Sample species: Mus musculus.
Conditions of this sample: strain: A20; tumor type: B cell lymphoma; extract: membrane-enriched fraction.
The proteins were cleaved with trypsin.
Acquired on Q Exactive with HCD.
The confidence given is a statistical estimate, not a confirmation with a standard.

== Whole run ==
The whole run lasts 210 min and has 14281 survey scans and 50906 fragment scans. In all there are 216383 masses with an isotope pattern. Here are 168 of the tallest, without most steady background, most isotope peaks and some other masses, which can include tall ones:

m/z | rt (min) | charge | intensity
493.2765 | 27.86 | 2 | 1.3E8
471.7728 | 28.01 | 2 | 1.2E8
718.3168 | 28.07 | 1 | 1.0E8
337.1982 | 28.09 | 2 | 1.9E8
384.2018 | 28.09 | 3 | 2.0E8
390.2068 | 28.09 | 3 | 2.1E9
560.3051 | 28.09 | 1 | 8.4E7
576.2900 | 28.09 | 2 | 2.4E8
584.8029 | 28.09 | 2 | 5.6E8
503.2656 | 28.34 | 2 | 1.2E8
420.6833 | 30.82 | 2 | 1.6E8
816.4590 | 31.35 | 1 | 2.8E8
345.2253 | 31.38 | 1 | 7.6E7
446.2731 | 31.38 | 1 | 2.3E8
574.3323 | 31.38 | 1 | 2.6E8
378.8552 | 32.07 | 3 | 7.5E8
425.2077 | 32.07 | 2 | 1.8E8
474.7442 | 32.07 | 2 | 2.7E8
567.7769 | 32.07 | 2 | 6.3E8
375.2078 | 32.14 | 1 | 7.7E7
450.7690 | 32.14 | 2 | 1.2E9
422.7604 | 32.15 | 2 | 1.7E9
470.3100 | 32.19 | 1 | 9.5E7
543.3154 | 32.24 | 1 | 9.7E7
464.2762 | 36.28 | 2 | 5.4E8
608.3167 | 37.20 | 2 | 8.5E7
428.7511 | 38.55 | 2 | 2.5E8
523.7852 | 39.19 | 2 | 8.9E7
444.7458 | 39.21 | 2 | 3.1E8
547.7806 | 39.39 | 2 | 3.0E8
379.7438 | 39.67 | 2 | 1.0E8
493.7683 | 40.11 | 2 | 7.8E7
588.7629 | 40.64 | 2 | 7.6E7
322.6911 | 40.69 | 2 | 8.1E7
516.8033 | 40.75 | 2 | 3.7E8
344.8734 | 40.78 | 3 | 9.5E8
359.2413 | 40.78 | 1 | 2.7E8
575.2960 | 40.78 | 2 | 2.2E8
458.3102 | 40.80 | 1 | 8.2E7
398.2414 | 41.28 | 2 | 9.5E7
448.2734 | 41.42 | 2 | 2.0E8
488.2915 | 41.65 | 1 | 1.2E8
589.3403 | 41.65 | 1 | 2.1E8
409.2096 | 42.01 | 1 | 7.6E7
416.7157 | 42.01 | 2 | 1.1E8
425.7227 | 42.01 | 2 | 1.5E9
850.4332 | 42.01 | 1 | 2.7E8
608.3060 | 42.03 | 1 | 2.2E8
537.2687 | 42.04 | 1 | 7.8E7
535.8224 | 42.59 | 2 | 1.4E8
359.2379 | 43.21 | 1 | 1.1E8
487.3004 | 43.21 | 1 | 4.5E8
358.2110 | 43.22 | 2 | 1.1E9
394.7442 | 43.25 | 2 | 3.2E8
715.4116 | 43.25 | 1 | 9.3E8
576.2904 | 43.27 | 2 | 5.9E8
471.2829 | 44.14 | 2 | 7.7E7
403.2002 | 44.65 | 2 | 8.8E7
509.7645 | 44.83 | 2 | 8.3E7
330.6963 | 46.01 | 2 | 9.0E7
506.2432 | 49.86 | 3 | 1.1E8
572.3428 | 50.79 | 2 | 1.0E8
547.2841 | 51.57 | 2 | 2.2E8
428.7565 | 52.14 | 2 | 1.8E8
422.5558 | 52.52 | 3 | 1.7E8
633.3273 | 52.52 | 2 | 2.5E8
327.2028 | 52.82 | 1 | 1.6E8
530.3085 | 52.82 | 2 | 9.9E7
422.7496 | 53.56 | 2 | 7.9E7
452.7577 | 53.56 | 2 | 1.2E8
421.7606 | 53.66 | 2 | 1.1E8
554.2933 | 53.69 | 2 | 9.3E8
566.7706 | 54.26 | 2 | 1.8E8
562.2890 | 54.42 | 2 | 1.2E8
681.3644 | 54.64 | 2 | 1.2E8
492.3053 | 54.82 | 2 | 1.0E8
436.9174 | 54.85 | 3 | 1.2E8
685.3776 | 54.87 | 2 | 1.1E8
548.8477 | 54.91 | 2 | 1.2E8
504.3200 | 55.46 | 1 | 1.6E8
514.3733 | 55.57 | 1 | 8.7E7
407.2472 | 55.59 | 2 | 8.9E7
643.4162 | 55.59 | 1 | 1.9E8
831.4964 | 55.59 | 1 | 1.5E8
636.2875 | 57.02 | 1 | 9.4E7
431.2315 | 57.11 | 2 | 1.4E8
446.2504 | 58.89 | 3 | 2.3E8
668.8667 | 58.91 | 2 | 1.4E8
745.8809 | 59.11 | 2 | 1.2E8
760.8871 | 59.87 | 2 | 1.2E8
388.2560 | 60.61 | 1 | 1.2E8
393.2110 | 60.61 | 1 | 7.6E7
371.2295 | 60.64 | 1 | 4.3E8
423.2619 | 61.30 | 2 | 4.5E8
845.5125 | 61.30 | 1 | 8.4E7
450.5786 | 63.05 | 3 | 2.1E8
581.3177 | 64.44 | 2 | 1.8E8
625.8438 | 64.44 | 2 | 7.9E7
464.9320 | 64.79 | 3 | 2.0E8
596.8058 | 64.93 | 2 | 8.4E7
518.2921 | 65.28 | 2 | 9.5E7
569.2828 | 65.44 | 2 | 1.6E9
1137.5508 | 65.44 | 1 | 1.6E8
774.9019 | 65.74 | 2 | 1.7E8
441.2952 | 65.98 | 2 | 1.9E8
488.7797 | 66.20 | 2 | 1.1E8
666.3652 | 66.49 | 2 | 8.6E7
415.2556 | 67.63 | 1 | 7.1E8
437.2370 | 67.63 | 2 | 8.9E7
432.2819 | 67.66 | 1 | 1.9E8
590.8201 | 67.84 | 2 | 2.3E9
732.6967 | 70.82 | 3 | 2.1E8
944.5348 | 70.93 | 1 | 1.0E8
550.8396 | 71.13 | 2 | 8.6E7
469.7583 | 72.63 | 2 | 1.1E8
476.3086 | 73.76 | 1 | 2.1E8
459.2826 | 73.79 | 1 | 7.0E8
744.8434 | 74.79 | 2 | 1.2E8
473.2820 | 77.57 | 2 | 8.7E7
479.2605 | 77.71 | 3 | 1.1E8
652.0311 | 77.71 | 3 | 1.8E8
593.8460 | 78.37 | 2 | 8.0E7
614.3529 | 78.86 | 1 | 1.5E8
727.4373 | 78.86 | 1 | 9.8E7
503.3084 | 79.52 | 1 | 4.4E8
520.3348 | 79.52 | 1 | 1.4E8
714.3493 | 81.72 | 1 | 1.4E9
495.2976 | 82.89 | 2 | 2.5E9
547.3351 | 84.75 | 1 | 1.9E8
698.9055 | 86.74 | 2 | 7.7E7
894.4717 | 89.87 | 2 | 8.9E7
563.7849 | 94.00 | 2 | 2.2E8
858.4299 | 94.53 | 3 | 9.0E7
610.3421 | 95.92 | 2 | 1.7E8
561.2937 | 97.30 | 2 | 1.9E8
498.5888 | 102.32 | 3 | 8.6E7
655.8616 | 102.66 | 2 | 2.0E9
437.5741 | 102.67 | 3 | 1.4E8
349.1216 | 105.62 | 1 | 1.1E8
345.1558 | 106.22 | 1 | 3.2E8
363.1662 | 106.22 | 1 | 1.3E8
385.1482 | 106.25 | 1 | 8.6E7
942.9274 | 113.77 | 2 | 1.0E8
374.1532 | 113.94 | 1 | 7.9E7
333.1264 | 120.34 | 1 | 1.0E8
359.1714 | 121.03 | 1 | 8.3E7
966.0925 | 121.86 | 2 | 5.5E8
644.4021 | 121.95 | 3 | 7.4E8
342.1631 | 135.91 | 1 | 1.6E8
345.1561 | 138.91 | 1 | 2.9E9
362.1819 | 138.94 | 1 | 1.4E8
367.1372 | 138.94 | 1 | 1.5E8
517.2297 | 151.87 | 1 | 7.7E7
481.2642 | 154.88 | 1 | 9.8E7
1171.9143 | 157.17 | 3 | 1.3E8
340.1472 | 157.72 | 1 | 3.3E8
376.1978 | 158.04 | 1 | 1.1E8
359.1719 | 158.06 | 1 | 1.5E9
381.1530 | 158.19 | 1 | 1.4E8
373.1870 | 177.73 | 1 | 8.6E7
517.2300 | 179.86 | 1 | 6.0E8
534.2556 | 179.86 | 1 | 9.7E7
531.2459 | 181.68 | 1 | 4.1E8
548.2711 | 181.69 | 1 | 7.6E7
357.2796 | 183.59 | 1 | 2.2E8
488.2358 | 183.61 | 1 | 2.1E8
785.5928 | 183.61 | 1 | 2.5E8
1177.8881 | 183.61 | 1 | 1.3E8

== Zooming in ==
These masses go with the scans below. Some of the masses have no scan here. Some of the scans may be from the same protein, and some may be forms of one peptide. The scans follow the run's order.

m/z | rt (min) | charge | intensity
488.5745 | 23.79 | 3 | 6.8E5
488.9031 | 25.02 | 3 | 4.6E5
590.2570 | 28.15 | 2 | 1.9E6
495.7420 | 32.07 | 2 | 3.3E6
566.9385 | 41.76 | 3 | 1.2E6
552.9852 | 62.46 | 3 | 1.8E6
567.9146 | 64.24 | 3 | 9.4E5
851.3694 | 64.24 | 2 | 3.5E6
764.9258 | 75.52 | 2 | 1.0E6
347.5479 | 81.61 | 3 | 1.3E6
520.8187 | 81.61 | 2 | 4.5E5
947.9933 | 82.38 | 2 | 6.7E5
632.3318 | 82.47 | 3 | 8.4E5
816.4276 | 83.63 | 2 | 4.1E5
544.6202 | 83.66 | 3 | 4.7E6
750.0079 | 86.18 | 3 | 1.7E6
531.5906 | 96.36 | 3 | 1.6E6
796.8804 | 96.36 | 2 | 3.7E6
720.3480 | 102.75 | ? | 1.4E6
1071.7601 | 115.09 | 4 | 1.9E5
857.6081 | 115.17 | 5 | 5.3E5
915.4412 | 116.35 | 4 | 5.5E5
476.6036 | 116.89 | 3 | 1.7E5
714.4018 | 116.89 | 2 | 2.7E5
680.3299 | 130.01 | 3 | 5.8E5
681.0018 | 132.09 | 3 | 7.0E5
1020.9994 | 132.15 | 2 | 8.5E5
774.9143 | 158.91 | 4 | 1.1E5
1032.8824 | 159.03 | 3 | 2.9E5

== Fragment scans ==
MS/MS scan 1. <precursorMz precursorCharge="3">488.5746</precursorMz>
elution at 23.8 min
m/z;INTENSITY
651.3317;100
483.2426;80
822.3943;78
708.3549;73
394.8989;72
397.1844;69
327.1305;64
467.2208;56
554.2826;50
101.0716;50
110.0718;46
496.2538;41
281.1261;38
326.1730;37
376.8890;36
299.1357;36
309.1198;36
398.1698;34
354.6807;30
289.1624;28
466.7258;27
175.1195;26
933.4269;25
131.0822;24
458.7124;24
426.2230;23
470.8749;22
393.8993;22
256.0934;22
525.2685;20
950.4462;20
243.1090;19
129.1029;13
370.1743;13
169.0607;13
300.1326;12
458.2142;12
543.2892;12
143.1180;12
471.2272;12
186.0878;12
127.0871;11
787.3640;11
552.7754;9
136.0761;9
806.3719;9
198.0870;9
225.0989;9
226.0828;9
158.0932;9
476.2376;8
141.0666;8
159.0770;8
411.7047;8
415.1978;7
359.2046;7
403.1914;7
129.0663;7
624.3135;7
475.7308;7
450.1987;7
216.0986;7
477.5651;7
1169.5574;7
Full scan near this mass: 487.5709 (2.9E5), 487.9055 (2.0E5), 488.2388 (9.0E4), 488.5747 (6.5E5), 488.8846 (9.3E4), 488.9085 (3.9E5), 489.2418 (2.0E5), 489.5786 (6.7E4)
Plausible peptides:
1) QGSAAVQNGPAGHNR - 90%
Protein: Raftlin (Rftn1, Q6A0D4)
Interpreted peaks: a1 101.0716; imm H 110.0718; AG internal 129.0663; SA-CO internal 131.0822; SA-H2O internal 141.0666; a2 158.0932; SA internal 159.0770; b2-NH3 169.0607; y1 175.1195; b2 186.0878; GSA-H2O internal 198.0870; GSA internal 216.0986; QN internal 243.1090; b3-NH3 256.0934; y2 289.1624; QNG internal 300.1326; y6^2 326.1730; b4-NH3 327.1305; y7^2 354.6807; b5-H2O 397.1844; b5-NH3 398.1698; y8-NH3^2 403.1914; y8^2 411.7047; b5 415.1978; y3 426.2230; y9-NH3^2 467.2208; y9^2 475.7308; y4 483.2426; b6-H2O 496.2538; y10^2 525.2685; y5 554.2826; b7-H2O 624.3135; y6 651.3317; y7 708.3549; y8 822.3943; y9-NH3 933.4269; y9 950.4462

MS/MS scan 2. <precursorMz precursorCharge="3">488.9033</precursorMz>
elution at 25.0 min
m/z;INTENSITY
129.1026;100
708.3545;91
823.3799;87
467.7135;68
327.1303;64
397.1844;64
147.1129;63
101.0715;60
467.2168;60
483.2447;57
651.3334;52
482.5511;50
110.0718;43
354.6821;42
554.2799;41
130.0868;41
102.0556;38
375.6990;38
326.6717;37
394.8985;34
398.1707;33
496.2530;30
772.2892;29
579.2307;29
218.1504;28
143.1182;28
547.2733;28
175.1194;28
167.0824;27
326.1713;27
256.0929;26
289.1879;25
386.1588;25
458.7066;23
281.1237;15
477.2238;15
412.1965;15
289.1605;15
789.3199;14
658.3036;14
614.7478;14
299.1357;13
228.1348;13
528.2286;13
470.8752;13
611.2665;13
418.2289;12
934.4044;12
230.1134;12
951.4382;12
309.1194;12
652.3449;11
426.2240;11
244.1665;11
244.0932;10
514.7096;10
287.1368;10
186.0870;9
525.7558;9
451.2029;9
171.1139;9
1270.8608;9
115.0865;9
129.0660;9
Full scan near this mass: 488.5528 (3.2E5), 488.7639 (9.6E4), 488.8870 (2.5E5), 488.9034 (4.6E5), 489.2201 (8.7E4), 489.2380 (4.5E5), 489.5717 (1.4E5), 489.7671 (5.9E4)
Compared with scan 1, this peptide measures about 0.99 Da heavier. The peaks in common include scan 1's y2, y3, y4, y5, y6, y6^2, y7 and y7^2. Moved by the same mass, divided by the ion's charge: scan 1's y8 to 823.3799, y8^2 to 412.1965, y9 to 951.4382, y10^2 to 525.7558.
Plausible peptides:
1) QGSAAVQN[Deamidated]GPAGHNR - 99%
Protein: Raftlin (Rftn1, Q6A0D4)
Interpreted peaks: a1 101.0715; imm H 110.0718; AG internal 129.0660; AV-CO internal 143.1182; AV internal 171.1139; y1 175.1194; b2 186.0870; VQ internal 228.1348; SAA internal 230.1134; QN[Deamidated] internal 244.0932; b3-NH3 256.0929; GSAA internal 287.1368; y2 289.1605; y6^2 326.1713; b4-NH3 327.1303; y7^2 354.6821; b5-H2O 397.1844; b5-NH3 398.1707; y8^2 412.1965; y3 426.2240; y9-NH3^2 467.7135; PAGHN internal 477.2238; y4 483.2447; b6-H2O 496.2530; y10^2 525.7558; y5 554.2799; y6 651.3334; y7 708.3545; y8 823.3799; y9-NH3 934.4044; y9 951.4382

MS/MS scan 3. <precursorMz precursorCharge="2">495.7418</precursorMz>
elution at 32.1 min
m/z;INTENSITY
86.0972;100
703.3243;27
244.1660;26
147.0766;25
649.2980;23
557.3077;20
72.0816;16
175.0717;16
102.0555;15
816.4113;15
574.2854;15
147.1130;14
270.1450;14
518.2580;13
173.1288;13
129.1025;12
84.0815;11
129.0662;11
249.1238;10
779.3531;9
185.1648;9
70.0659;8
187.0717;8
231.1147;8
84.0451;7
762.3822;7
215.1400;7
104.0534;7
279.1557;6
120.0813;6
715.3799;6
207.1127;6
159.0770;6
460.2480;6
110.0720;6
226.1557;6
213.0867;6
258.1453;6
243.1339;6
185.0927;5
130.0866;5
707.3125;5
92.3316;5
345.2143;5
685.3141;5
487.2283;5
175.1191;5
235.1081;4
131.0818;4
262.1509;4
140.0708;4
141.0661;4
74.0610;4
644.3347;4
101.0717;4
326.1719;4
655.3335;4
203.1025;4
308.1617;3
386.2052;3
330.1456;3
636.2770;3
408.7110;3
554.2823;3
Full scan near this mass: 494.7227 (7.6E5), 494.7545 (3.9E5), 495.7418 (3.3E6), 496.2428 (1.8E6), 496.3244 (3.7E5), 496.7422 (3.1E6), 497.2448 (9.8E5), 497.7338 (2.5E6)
Plausible peptides:
1) SSLENDTPK - 99%
Protein: Raftlin (Rftn1, Q6A0D4)
Interpreted peaks: imm P 70.0659; imm T 74.0610; imm E-H2O 84.0451; imm K-NH3 84.0815; imm L/I 86.0972; imm E 102.0555; y1-H2O 129.1025; y1-NH3 130.0866; a2 147.0766; y1 147.1130; b2 175.0717; LE-CO internal 215.1400; y2-H2O 226.1557; LE internal 243.1339; y2 244.1660; b3-H2O 270.1450; y3 345.2143; y7^2 408.7110; prec-NH3^2 487.2283; y5 574.2854; y6-H2O 685.3141; y6 703.3243; y7 816.4113

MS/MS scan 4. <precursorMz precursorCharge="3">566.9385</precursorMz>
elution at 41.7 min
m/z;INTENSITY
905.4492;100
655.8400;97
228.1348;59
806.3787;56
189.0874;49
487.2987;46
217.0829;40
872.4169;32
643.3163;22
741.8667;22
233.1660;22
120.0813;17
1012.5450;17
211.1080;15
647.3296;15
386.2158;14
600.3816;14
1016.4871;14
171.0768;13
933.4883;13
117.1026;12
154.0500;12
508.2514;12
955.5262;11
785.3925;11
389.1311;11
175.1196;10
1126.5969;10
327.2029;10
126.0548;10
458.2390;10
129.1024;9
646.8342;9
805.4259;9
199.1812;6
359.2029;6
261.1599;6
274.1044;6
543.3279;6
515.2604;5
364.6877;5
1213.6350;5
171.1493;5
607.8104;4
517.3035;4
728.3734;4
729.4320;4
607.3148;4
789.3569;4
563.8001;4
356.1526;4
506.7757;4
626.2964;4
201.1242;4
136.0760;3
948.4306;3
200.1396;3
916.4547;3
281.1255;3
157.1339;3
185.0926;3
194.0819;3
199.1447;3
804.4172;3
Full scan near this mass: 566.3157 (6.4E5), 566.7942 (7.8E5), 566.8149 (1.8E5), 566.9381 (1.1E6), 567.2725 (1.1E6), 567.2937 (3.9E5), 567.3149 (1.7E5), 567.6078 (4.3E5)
Plausible peptides:
1) SEGDPSNGPEELPSRK - 99%
Protein: Raftlin (Rftn1, Q6A0D4)
Interpreted peaks: y1-H2O 129.1024; PS internal 185.0926; a2 189.0874; b2 217.0829; b3 274.1044; b4 389.1311; y4 487.2987; y9^2 506.7757; y10^2 563.8001; y5 600.3816; y11^2 607.3148; y12-H2O^2 646.8342; y12-NH3^2 647.3296; y12^2 655.8400; y6 729.4320; y14^2 741.8667; y15^2 806.3787; y8 955.5262; y9 1012.5450; y10 1126.5969; y11 1213.6350

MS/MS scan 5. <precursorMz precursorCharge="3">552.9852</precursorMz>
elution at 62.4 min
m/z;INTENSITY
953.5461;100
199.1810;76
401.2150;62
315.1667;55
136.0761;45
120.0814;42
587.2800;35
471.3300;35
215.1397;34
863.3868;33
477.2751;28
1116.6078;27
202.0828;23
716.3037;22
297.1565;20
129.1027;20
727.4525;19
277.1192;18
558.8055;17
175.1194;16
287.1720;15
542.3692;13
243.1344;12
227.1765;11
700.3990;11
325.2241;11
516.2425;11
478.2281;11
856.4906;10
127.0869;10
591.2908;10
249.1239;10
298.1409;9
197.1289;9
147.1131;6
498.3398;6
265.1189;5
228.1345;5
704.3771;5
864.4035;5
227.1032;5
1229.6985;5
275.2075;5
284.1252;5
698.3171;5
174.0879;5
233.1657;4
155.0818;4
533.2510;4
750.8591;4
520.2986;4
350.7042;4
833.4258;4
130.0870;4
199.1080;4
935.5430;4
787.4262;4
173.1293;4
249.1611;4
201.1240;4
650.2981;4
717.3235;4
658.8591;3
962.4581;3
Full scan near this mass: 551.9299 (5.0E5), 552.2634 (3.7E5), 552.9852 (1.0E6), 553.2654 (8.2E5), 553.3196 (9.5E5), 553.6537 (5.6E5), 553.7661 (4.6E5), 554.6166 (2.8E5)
Plausible peptides:
1) LINSLYPEGQAPVKK - 99%
Protein: Transgelin-2 (Tagln2, Q9WVA4)
Interpreted peaks: y1-H2O 129.1027; y1-NH3 130.0870; imm Y 136.0761; y1 147.1131; SL-CO internal 173.1293; NS-CO internal 174.0879; PV internal 197.1289; PE-CO internal 199.1080; a2 199.1810; SL internal 201.1240; NS internal 202.0828; PE internal 227.1032; b2 227.1765; IN internal 228.1345; y2 275.2075; PEG internal 284.1252; QAP internal 297.1565; INS internal 315.1667; PVK internal 325.2241; y4 471.3300; y9^2 477.2751; NSLY internal 478.2281; y5 542.3692; y10^2 558.8055; y12^2 658.8591; y7 727.4525; y8 856.4906; y9-H2O 935.5430; y9 953.5461; y10 1116.6078; y11 1229.6985
Looks chimeric with: ELFEADPER (2+, m/z 553.26): y1 175.1194; b2 243.1344; y3 401.2150; y4 516.2425; y5 587.2800; y7 863.3868

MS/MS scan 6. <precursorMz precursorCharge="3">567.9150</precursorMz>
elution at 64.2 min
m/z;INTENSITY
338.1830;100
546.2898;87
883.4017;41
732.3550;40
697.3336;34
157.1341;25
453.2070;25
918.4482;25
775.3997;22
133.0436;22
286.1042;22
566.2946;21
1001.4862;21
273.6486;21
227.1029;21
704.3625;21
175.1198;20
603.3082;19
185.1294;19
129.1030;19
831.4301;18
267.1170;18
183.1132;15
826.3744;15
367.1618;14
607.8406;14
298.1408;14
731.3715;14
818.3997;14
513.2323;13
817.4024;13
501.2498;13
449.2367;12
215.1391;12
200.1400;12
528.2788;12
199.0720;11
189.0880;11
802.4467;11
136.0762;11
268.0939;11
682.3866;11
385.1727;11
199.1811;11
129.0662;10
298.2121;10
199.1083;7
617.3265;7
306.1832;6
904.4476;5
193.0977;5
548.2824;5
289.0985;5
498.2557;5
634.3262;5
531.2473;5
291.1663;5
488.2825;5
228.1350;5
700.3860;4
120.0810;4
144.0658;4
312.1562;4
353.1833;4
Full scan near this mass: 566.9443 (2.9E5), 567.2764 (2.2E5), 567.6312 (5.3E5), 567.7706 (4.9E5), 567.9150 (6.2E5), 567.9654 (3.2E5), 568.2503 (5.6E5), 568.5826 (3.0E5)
Plausible peptides:
1) QVSSEC[Carbamidomethyl]QGEMLDYR - 99%
Protein: Golgi apparatus protein 1 (Glg1, Q61543)
Interpreted peaks: imm C(cam) 133.0436; imm Y 136.0762; y1 175.1198; a2 200.1400; b2 228.1350; b3-NH3 298.1408; y2 338.1830; b4-NH3 385.1727; y3 453.2070; b5-H2O 513.2323; b5 531.2473; y4-H2O 548.2824; y4 566.2946; y5 697.3336; y6 826.3744; y7 883.4017
Looks chimeric with: ALLATETPEASAPGTSGK (3+, m/z 567.63): b2 185.1294; y3 291.1663; b3 298.2121; y5 449.2367; y6 546.2898; y7 617.3265; b7 700.3860; y8 704.3625; y9 775.3997; y11 1001.4862

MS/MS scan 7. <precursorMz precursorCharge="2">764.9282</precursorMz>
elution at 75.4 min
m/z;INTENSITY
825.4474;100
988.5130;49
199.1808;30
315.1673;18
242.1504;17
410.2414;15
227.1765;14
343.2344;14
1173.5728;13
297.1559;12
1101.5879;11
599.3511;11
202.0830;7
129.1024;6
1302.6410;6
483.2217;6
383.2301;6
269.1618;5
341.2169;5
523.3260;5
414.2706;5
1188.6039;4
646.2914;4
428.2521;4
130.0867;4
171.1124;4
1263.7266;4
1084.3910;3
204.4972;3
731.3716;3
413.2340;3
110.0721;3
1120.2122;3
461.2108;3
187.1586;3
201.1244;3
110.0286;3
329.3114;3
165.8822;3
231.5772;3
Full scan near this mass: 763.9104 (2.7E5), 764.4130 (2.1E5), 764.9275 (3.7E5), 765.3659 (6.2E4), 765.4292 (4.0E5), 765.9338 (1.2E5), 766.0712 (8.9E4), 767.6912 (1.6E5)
Against scan 5, this peptide measures about 128.09 Da lighter. Recurring here: scan 5's b2. Moved by the same mass, divided by the ion's charge: scan 5's y4 to 343.2344 (y3 here), y5 to 414.2706 (y4 here), y7 to 599.3511 (y6 here), y9 to 825.4474 (y8 here), y9^2 to 413.2340 (y8^2 here).
Plausible peptides:
1) LINSLYPEGQAPVK - 99%
Protein: Transgelin-2 (Tagln2, Q9WVA4)
Interpreted peaks: y1-H2O 129.1024; y1-NH3 130.0867; a2 199.1808; SL internal 201.1244; NS internal 202.0830; b2 227.1765; QAP internal 297.1559; INS internal 315.1673; b3 341.2169; y3 343.2344; b4-H2O 410.2414; y8^2 413.2340; y4 414.2706; b4 428.2521; PEGQA internal 483.2217; b5-H2O 523.3260; y6 599.3511; y8 825.4474; y9 988.5130; y10 1101.5879

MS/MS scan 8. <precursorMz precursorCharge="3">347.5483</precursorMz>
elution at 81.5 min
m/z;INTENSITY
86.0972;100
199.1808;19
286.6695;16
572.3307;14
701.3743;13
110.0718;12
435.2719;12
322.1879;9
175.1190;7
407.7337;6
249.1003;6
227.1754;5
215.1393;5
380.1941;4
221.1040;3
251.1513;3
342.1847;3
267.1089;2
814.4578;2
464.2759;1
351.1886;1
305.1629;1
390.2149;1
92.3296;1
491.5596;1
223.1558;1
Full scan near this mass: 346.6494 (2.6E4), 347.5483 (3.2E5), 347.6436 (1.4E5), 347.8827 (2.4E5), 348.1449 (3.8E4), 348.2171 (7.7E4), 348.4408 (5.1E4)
Plausible peptides:
1) ILLEHIFR - 99%
Protein: Raftlin (Rftn1, Q6A0D4)
Interpreted peaks: imm L/I 86.0972; imm H 110.0718; y1 175.1190; a2 199.1808; HI-CO internal 223.1558; b2 227.1754; EH-H2O internal 249.1003; HI internal 251.1513; EH internal 267.1089; y4^2 286.6695; y2-NH3 305.1629; y2 322.1879; y5-H2O^2 342.1847; y5^2 351.1886; LEH internal 380.1941; y6^2 407.7337; y3 435.2719; y7^2 464.2759; y4 572.3307; y5 701.3743; y6 814.4578

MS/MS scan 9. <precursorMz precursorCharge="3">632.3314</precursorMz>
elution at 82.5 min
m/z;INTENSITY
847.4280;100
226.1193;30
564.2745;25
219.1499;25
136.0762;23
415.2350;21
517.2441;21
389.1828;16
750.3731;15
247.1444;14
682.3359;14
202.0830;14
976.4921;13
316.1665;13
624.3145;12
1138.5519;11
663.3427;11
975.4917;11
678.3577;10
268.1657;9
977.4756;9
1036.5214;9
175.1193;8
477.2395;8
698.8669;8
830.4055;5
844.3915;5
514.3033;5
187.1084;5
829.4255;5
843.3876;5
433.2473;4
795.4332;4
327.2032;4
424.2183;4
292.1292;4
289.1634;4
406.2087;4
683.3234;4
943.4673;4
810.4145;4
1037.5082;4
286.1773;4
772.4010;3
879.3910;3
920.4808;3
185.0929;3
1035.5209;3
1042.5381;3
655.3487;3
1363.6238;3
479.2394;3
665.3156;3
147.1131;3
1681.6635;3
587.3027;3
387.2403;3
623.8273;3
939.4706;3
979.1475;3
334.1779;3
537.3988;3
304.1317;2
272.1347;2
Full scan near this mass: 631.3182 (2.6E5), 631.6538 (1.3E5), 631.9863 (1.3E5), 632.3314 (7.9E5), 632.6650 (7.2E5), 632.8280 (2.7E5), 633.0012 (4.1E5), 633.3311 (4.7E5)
Plausible peptides:
1) FVSVVPQYQPSVSSAGSR - 99%
Protein: Raftlin (Rftn1, Q6A0D4)
Interpreted peaks: imm Y 136.0762; y1 175.1193; PS internal 185.0929; VS internal 187.1084; a2 219.1499; PQ internal 226.1193; b2 247.1444; VSV-H2O internal 268.1657; VSV internal 286.1773; QY internal 292.1292; b3-H2O 316.1665; b3 334.1779; PQY internal 389.1828; b4-H2O 415.2350; y9^2 424.2183; b4 433.2473; y5 477.2395; y10-H2O^2 479.2394; b5-H2O 514.3033; PQYQ internal 517.2441; y6 564.2745; y7 663.3427; y13^2 682.3359; y8 750.3731; y15-H2O^2 772.4010; y9-H2O 829.4255; y9-NH3 830.4055; y9 847.4280; b8 920.4808; y10 975.4917; y11 1138.5519

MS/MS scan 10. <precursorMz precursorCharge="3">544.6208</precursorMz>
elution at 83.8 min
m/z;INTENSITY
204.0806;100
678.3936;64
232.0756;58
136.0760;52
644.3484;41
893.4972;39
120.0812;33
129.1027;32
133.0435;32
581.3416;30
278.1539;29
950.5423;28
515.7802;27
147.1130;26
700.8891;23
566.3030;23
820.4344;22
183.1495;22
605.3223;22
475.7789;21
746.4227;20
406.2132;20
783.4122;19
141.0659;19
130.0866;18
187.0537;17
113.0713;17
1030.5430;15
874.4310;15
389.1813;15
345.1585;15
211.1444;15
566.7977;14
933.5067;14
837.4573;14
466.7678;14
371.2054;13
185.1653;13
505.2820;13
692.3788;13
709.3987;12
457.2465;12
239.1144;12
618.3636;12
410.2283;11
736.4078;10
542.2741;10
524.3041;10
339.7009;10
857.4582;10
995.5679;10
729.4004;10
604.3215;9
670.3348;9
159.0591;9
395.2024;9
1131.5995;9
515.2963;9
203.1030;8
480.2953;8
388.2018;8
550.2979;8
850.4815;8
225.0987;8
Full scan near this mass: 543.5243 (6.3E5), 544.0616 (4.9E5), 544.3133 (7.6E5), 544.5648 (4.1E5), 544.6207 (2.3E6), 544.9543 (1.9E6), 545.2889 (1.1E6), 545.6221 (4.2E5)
Plausible peptides:
1) C[Carbamidomethyl]AIGVTHFQLVQMK - 99%
Protein: Golgi apparatus protein 1 (Glg1, Q61543)
Interpreted peaks: imm F 120.0812; y1-H2O 129.1027; y1-NH3 130.0866; a1 133.0435; y1 147.1130; a2 204.0806; b2 232.0756; TH internal 239.1144; y2 278.1539; b3 345.1585; y3-H2O 388.2018; y3-NH3 389.1813; GVTH internal 395.2024; y3 406.2132; y4 505.2820; y8^2 515.7802; y9^2 566.3030; y5 618.3636; y11^2 644.3484; y12-NH3^2 692.3788; y12^2 700.8891; y6-NH3 729.4004; y13^2 736.4078; y6 746.4227; y7 893.4972; y8 1030.5430; y9 1131.5995
Looks chimeric with: QLVRPDQLPIYTAPPLHSK (4+, m/z 544.06): y3 371.2054; y5 581.3416; y6 678.3936; b6 709.3987; b7 837.4573; y8 850.4815; b8 950.5423

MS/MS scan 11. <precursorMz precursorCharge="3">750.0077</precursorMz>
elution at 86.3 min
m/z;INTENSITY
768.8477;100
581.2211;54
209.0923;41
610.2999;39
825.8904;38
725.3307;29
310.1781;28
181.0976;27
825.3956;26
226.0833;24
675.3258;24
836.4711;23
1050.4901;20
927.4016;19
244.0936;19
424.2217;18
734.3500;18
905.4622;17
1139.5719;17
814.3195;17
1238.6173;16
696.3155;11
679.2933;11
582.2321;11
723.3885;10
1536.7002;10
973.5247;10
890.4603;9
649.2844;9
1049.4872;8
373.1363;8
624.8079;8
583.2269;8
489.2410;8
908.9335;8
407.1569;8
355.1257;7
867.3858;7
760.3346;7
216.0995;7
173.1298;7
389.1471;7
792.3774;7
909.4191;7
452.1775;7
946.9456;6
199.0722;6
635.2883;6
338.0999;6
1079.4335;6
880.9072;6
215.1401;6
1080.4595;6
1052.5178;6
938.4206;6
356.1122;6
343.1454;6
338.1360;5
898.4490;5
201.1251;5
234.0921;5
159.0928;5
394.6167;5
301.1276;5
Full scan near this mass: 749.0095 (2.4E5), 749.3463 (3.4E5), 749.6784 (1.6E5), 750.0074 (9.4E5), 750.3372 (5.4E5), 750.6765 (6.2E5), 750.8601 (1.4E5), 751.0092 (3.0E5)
Plausible peptides:
1) EPENEISSDC[Carbamidomethyl]NHLLWNYK - 99%
Protein: Golgi apparatus protein 1 (Glg1, Q61543)
Interpreted peaks: imm W 159.0928; IS-CO internal 173.1298; IS internal 201.1251; b2-H2O 209.0923; EN-CO internal 216.0995; EN-H2O internal 226.0833; EN internal 244.0936; y2 310.1781; b3-H2O 338.1360; ENE-H2O internal 355.1257; ENE internal 373.1363; y3 424.2217; b4-H2O 452.1775; b5-H2O 581.2211; y4 610.2999; y5 723.3885; y11^2 725.3307; y12-NH3^2 760.3346; y12^2 768.8477; y13^2 825.3956; y13^2 isotope 825.8904; y6 836.4711; y14-H2O^2 880.9072; y15-NH3^2 938.4206; y15^2 946.9456; y7 973.5247; y12 1536.7002

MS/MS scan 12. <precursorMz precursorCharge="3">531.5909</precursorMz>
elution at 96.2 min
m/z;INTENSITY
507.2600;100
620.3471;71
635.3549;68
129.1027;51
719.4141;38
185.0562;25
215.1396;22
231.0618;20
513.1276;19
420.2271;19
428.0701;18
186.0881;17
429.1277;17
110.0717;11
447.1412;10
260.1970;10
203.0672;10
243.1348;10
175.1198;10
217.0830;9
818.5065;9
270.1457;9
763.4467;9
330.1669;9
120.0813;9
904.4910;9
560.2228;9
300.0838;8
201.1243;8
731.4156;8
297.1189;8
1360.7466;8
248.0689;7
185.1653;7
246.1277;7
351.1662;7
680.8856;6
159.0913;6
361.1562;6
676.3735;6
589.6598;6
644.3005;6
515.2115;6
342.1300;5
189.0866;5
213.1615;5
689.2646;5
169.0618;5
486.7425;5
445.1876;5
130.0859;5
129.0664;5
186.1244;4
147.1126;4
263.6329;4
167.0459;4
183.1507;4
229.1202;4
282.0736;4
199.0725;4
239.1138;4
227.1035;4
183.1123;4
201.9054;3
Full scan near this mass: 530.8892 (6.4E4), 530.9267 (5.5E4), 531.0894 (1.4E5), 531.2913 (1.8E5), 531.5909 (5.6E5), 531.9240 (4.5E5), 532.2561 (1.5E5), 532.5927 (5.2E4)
Plausible peptides:
1) DDSELEGQVISC[Carbamidomethyl]LK - 99%
Protein: Golgi apparatus protein 1 (Glg1, Q61543)
Interpreted peaks: y1-H2O 129.1027; y1-NH3 130.0859; y1 147.1126; IS-H2O internal 183.1123; VI-CO internal 185.1653; GQ internal 186.0881; SE-CO internal 189.0866; SE-H2O internal 199.0725; IS internal 201.1243; a2 203.0672; VI internal 213.1615; EL-CO internal 215.1396; SE internal 217.0830; b2 231.0618; EL internal 243.1348; SC[Carbamidomethyl] internal 248.0689; y2 260.1970; b3-H2O 300.0838; SEL internal 330.1669; ISC[Carbamidomethyl] internal 361.1562; y3 420.2271; b4-H2O 429.1277; b4 447.1412; y4 507.2600; b5 560.2228; y5 620.3471; b6 689.2646; y6 719.4141; y8 904.4910

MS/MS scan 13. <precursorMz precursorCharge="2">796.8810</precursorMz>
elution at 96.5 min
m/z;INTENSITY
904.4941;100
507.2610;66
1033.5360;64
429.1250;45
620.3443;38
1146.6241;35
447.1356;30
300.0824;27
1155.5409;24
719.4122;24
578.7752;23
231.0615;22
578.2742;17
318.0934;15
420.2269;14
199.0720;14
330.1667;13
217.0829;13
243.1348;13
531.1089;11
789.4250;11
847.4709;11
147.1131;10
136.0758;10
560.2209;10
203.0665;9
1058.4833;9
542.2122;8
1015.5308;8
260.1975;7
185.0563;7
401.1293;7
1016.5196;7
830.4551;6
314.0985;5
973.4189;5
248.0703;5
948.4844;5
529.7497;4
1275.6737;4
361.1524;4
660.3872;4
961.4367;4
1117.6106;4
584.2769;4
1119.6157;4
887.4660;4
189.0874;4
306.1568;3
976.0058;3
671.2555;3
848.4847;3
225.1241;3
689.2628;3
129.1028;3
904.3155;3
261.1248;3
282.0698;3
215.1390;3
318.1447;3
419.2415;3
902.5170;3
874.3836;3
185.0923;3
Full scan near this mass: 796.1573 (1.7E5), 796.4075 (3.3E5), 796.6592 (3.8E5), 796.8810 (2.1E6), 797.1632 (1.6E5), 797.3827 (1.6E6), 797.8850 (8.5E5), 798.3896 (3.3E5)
Same neutral mass as scan 12, in a different charge state and at about the same time. The peaks in common include that scan's b6, y1, y2, y3, y4, y5, y6 and y8.
Plausible peptides:
1) DDSELEGQVISC[Carbamidomethyl]LK - 99%
Protein: Golgi apparatus protein 1 (Glg1, Q61543)
Interpreted peaks: y1-H2O 129.1028; y1 147.1131; SE-CO internal 189.0874; SE-H2O internal 199.0720; a2 203.0665; EL-CO internal 215.1390; SE internal 217.0829; EL-H2O internal 225.1241; b2 231.0615; EL internal 243.1348; SC[Carbamidomethyl] internal 248.0703; y2 260.1975; b3-H2O 300.0824; b3 318.0934; SEL internal 330.1667; ISC[Carbamidomethyl] internal 361.1524; y3 420.2269; b4-H2O 429.1250; b4 447.1356; y4 507.2610; b5-H2O 542.2122; b5 560.2209; y5 620.3443; b6-H2O 671.2555; b6 689.2628; y6 719.4122; y7 847.4709; y8-NH3 887.4660; y8 904.4941; b9 973.4189; y9-H2O 1015.5308; y9 1033.5360; y10 1146.6241; y11 1275.6737

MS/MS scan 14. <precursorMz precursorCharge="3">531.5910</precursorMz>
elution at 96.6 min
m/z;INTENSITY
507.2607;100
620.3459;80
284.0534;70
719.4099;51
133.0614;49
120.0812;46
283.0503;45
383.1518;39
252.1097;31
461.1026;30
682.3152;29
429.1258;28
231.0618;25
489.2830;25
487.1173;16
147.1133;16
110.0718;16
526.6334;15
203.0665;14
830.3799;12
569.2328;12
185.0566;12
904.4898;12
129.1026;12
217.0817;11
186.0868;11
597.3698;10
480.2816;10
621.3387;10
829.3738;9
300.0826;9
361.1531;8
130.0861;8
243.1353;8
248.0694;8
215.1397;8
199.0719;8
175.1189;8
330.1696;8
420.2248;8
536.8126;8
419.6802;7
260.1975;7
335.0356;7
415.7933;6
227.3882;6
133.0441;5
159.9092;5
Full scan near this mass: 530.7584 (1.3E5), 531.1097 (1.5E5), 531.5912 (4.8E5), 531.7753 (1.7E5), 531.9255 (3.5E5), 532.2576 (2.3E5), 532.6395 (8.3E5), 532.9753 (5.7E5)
Same precursor as scan 12 and at about the same time. The peaks in common include that scan's b2, y1, y2, y3, y4, y5, y6 and y8.
Plausible peptides:
1) DDSELEGQVISC[Carbamidomethyl]LK - 99%
Protein: Golgi apparatus protein 1 (Glg1, Q61543)
Interpreted peaks: y1-H2O 129.1026; y1-NH3 130.0861; imm C(cam) 133.0441; y1 147.1133; a2 203.0665; b2 231.0618; y2 260.1975; b3-H2O 300.0826; SEL internal 330.1696; ISC[Carbamidomethyl] internal 361.1531; y3 420.2248; b4-H2O 429.1258; y4 507.2607; y5 620.3459; y6 719.4099; y8 904.4898

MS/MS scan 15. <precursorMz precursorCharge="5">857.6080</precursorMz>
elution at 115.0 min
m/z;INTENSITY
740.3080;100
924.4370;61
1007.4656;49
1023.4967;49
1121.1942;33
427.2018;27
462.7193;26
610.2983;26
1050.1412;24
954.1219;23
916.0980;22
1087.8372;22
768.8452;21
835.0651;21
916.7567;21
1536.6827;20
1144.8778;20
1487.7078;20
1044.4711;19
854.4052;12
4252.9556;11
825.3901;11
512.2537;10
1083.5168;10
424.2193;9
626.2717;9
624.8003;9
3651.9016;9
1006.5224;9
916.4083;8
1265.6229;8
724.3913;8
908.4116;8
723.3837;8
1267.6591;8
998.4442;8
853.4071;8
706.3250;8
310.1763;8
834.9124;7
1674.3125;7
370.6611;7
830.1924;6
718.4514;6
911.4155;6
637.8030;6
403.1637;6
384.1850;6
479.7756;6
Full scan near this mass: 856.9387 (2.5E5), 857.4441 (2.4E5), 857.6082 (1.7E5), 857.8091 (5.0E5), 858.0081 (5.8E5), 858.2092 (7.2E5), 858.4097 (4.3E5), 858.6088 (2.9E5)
Compared with scan 11, the neutral mass is about 2036.00 Da heavier. Shared peaks include scan 11's y2, y3, y4, y5, y12, y12^2 and y13^2.
Plausible peptides:
1) HTWSNNLAVLEC[Carbamidomethyl]LQDVREPENEISSDC[Carbamidomethyl]NHLLWNYK - 90%
Protein: Golgi apparatus protein 1 (Glg1, Q61543)
Interpreted peaks: y2 310.1763; b6^2 370.6611; LEC[Carbamidomethyl] internal 403.1637; y3 424.2193; b7^2 427.2018; b8^2 462.7193; b9^2 512.2537; y4 610.2983; b11-NH3^2 624.8003; b5 626.2717; y5 723.3837; b6 740.3080; y12^2 768.8452; y13^2 825.3901; y34^5 830.1924; y20^3 835.0651; b7 853.4071; y22^3 916.0980; b23^3 916.7567; b8 924.4370; b9 1023.4967; y25^3 1050.1412; b18^2 1083.5168; y26^3 1087.8372; b11 1265.6229; y12 1536.6827

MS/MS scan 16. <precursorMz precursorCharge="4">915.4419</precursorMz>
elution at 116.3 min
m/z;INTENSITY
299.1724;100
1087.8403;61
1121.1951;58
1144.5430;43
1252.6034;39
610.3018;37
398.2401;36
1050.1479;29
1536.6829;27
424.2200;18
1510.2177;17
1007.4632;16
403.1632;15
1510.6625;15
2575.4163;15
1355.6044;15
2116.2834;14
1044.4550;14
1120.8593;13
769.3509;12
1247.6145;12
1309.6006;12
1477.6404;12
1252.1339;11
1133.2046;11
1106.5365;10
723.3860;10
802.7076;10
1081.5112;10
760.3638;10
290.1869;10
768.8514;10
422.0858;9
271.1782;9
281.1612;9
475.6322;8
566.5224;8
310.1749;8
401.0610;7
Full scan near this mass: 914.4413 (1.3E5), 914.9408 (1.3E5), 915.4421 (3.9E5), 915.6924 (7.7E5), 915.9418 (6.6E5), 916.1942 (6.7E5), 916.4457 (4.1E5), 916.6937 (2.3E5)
Against scan 15, this peptide measures about 625.27 Da lighter. The peaks in common include scan 15's y2, y3, y4, y5, y12, y12^2, y25^3 and y26^3. Shifted by that mass: that scan's b8 to 299.1724 (b3 here), b9 to 398.2401 (b4 here).
Plausible peptides:
1) NLAVLEC[Carbamidomethyl]LQDVREPENEISSDC[Carbamidomethyl]NHLLWNYK - 90%
Protein: Golgi apparatus protein 1 (Glg1, Q61543)
Interpreted peaks: a3 271.1782; b3-H2O 281.1612; b3 299.1724; y2 310.1749; b4 398.2401; LEC[Carbamidomethyl] internal 403.1632; y3 424.2200; y4 610.3018; y5 723.3860; y12^2 768.8514; y12^2 isotope 769.3509; y25^3 1050.1479; y26^3 1087.8403; y27^3 1120.8593; y28^3 1144.5430; y9 1247.6145; y21^2 1309.6006; y12 1536.6829

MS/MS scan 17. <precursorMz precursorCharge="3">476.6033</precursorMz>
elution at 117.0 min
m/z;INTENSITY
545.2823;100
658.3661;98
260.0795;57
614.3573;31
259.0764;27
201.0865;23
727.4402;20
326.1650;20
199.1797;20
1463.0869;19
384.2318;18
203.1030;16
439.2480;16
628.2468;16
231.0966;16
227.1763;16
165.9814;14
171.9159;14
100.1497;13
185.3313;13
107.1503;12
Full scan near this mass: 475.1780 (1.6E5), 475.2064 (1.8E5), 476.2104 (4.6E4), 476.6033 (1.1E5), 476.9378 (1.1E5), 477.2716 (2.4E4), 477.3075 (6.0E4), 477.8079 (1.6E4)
Plausible peptides:
1) AEITELILWRPS - 90%
Protein: Transmembrane protein with metallophosphoesterase domain (Tmppe, D3Z286)
Interpreted peaks: LI-CO internal 199.1797; b2 201.0865; y2 203.1030; LI internal 227.1763; TE internal 231.0966; y4 545.2823; y10^2 614.3573; y5 658.3661

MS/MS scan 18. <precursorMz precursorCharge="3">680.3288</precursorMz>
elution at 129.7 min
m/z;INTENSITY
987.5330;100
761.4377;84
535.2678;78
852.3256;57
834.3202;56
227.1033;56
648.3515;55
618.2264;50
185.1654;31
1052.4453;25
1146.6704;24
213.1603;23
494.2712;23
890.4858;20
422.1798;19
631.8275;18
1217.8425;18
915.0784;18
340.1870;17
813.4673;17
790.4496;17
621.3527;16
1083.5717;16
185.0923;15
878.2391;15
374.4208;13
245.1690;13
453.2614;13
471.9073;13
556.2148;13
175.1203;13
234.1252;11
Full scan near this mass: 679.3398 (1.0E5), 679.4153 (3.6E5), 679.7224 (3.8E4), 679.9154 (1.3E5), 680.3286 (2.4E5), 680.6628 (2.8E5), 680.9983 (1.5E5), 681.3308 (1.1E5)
Plausible peptides:
1) M[Oxidation]LME[Dehydrated]DFSLSPEIILSC[Carbamidomethyl]R - 30%
2) M[Oxidation]LMED[Dehydrated]FSLSPEIILSC[Carbamidomethyl]R - 30%
3) MLM[Oxidation]E[Dehydrated]DFSLSPEIILSC[Carbamidomethyl]R - 25%
The peaks do not settle the modification site.
Protein: Golgi apparatus protein 1 (Glg1, Q61543)
Interpreted peaks (best match): y1 175.1203; SP internal 185.0923; PE internal 227.1033; PEI internal 340.1870; y3 422.1798; y8^2 494.2712; y4 535.2678; b5 618.2264; y5 648.3515; y6 761.4377; b7-H2O 834.3202; b7 852.3256; y7 890.4858; y8 987.5330; b9 1052.4453

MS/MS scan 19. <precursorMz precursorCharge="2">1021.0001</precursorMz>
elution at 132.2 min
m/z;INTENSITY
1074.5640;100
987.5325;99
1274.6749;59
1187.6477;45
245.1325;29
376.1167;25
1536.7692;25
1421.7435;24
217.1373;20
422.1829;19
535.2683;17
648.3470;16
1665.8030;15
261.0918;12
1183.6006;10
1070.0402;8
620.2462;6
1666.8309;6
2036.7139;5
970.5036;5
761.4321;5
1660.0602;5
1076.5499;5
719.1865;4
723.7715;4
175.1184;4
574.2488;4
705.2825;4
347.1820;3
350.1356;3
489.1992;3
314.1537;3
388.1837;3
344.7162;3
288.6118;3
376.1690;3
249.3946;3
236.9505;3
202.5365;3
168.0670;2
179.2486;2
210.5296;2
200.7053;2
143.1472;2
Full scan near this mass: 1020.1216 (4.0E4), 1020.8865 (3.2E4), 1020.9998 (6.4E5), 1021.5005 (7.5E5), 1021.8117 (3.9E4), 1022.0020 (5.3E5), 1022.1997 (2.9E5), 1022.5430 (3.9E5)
Plausible peptides:
1) MLMEDFSLSPEIILSC[Carbamidomethyl]R - 99%
Protein: Golgi apparatus protein 1 (Glg1, Q61543)
Interpreted peaks: y1 175.1184; a2 217.1373; b2 245.1325; ME internal 261.0918; DFS internal 350.1356; MED internal 376.1167; b3 376.1690; y3 422.1829; LMED internal 489.1992; y4 535.2683; b5 620.2462; y5 648.3470; y6 761.4321; y8-NH3 970.5036; y8 987.5325; y9 1074.5640; y10 1187.6477; y11 1274.6749; y12 1421.7435; y13 1536.7692; y14 1665.8030

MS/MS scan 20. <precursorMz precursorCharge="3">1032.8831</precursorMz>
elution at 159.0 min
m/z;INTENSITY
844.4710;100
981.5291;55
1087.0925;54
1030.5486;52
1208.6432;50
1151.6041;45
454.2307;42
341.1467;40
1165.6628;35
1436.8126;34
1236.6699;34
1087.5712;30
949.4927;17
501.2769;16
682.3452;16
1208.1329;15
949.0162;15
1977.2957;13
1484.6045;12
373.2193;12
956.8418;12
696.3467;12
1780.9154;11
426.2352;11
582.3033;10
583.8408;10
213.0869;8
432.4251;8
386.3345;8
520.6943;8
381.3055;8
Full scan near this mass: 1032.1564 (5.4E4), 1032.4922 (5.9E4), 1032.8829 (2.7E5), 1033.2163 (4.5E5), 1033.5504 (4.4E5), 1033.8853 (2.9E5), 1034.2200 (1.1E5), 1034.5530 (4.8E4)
Plausible peptides:
1) DLPDQLLELYQQGFSLAALHPFVQPTR - 90%
Protein: Raftlin (Rftn1, Q6A0D4)
Interpreted peaks: PD internal 213.0869; PDQ internal 341.1467; y3 373.2193; VQPT internal 426.2352; LPDQ internal 454.2307; y4 501.2769; b6 682.3452; y7 844.4710; y17^2 949.0162; y25^3 956.8418; y8 981.5291; y18^2 1030.5486; y19^2 1087.0925; y20^2 1151.6041; y10 1165.6628; y21^2 1208.1329; y11 1236.6699; y13 1436.8126

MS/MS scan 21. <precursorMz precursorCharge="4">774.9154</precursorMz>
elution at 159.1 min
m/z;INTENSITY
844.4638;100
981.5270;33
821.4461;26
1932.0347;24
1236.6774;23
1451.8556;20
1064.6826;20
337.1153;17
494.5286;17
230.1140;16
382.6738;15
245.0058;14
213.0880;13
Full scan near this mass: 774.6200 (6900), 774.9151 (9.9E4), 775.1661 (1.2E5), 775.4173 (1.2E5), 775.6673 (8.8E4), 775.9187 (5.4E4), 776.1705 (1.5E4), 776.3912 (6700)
The same neutral mass as scan 20, at another charge and at about the same time. Shared peaks include that scan's y7, y8 and y11.
Plausible peptides:
1) DLPDQLLELYQQGFSLAALHPFVQPTR - 60%
Protein: Raftlin (Rftn1, Q6A0D4), if the peptide is right
Interpreted peaks: PD internal 213.0880; y7 844.4638; y8 981.5270; y11 1236.6774

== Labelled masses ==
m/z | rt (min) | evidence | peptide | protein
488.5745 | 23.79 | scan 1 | QGSAAVQNGPAGHNR | Rftn1
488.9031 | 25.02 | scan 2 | QGSAAVQN[Deamidated]GPAGHNR | Rftn1
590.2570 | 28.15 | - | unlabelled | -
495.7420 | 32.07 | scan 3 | SSLENDTPK | Rftn1
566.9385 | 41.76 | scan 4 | SEGDPSNGPEELPSRK | Rftn1
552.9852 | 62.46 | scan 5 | LINSLYPEGQAPVKK | Tagln2
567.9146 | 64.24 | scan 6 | QVSSEC[Carbamidomethyl]QGEMLDYR | Glg1
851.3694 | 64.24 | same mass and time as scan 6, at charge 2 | QVSSEC[Carbamidomethyl]QGEMLDYR | Glg1
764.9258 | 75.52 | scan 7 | LINSLYPEGQAPVK | Tagln2
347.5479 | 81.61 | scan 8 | ILLEHIFR | Rftn1
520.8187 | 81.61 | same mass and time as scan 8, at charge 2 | ILLEHIFR | Rftn1
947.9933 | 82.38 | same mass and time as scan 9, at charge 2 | FVSVVPQYQPSVSSAGSR | Rftn1
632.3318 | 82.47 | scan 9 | FVSVVPQYQPSVSSAGSR | Rftn1
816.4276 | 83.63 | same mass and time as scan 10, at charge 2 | C[Carbamidomethyl]AIGVTHFQLVQMK | Glg1
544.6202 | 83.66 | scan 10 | C[Carbamidomethyl]AIGVTHFQLVQMK | Glg1
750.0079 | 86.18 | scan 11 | EPENEISSDC[Carbamidomethyl]NHLLWNYK | Glg1
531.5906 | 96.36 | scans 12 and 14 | DDSELEGQVISC[Carbamidomethyl]LK | Glg1
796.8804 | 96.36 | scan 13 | DDSELEGQVISC[Carbamidomethyl]LK | Glg1
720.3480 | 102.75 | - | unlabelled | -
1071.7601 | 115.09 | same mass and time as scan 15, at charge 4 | HTWSNNLAVLEC[Carbamidomethyl]LQDVREPENEISSDC[Carbamidomethyl]NHLLWNYK | Glg1
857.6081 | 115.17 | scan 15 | HTWSNNLAVLEC[Carbamidomethyl]LQDVREPENEISSDC[Carbamidomethyl]NHLLWNYK | Glg1
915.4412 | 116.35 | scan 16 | NLAVLEC[Carbamidomethyl]LQDVREPENEISSDC[Carbamidomethyl]NHLLWNYK | Glg1
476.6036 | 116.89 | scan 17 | AEITELILWRPS | Tmppe
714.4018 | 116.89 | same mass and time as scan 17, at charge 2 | AEITELILWRPS | Tmppe
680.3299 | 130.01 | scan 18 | M[Oxidation]LME[Dehydrated]DFSLSPEIILSC[Carbamidomethyl]R (site uncertain) | Glg1
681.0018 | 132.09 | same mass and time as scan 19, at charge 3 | MLMEDFSLSPEIILSC[Carbamidomethyl]R | Glg1
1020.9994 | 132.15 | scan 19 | MLMEDFSLSPEIILSC[Carbamidomethyl]R | Glg1
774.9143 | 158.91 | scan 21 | DLPDQLLELYQQGFSLAALHPFVQPTR (uncertain) | Rftn1, if the peptide is right
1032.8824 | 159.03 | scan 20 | DLPDQLLELYQQGFSLAALHPFVQPTR | Rftn1

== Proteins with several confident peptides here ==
- Scans 1, 2, 3, 4, 8, 9 and 20: 6 peptides of Raftlin (Rftn1, Q6A0D4). These scans cover residues 64-90, 95-102, 158-175, 198-206, 263-278 and 514-528 of its 554 residues. Scan 21 may belong here too.
- Scans 5 and 7: 2 peptides of Transgelin-2 (Tagln2, Q9WVA4). These scans cover residues 65-79 of its 199 residues.
- Scans 6, 10, 11, 12, 13, 14, 15, 16, 18 and 19: 7 peptides of Golgi apparatus protein 1 (Glg1, Q61543). These scans cover residues 125-159, 410-423, 425-441, 730-743 and 955-968 of its 1175 residues.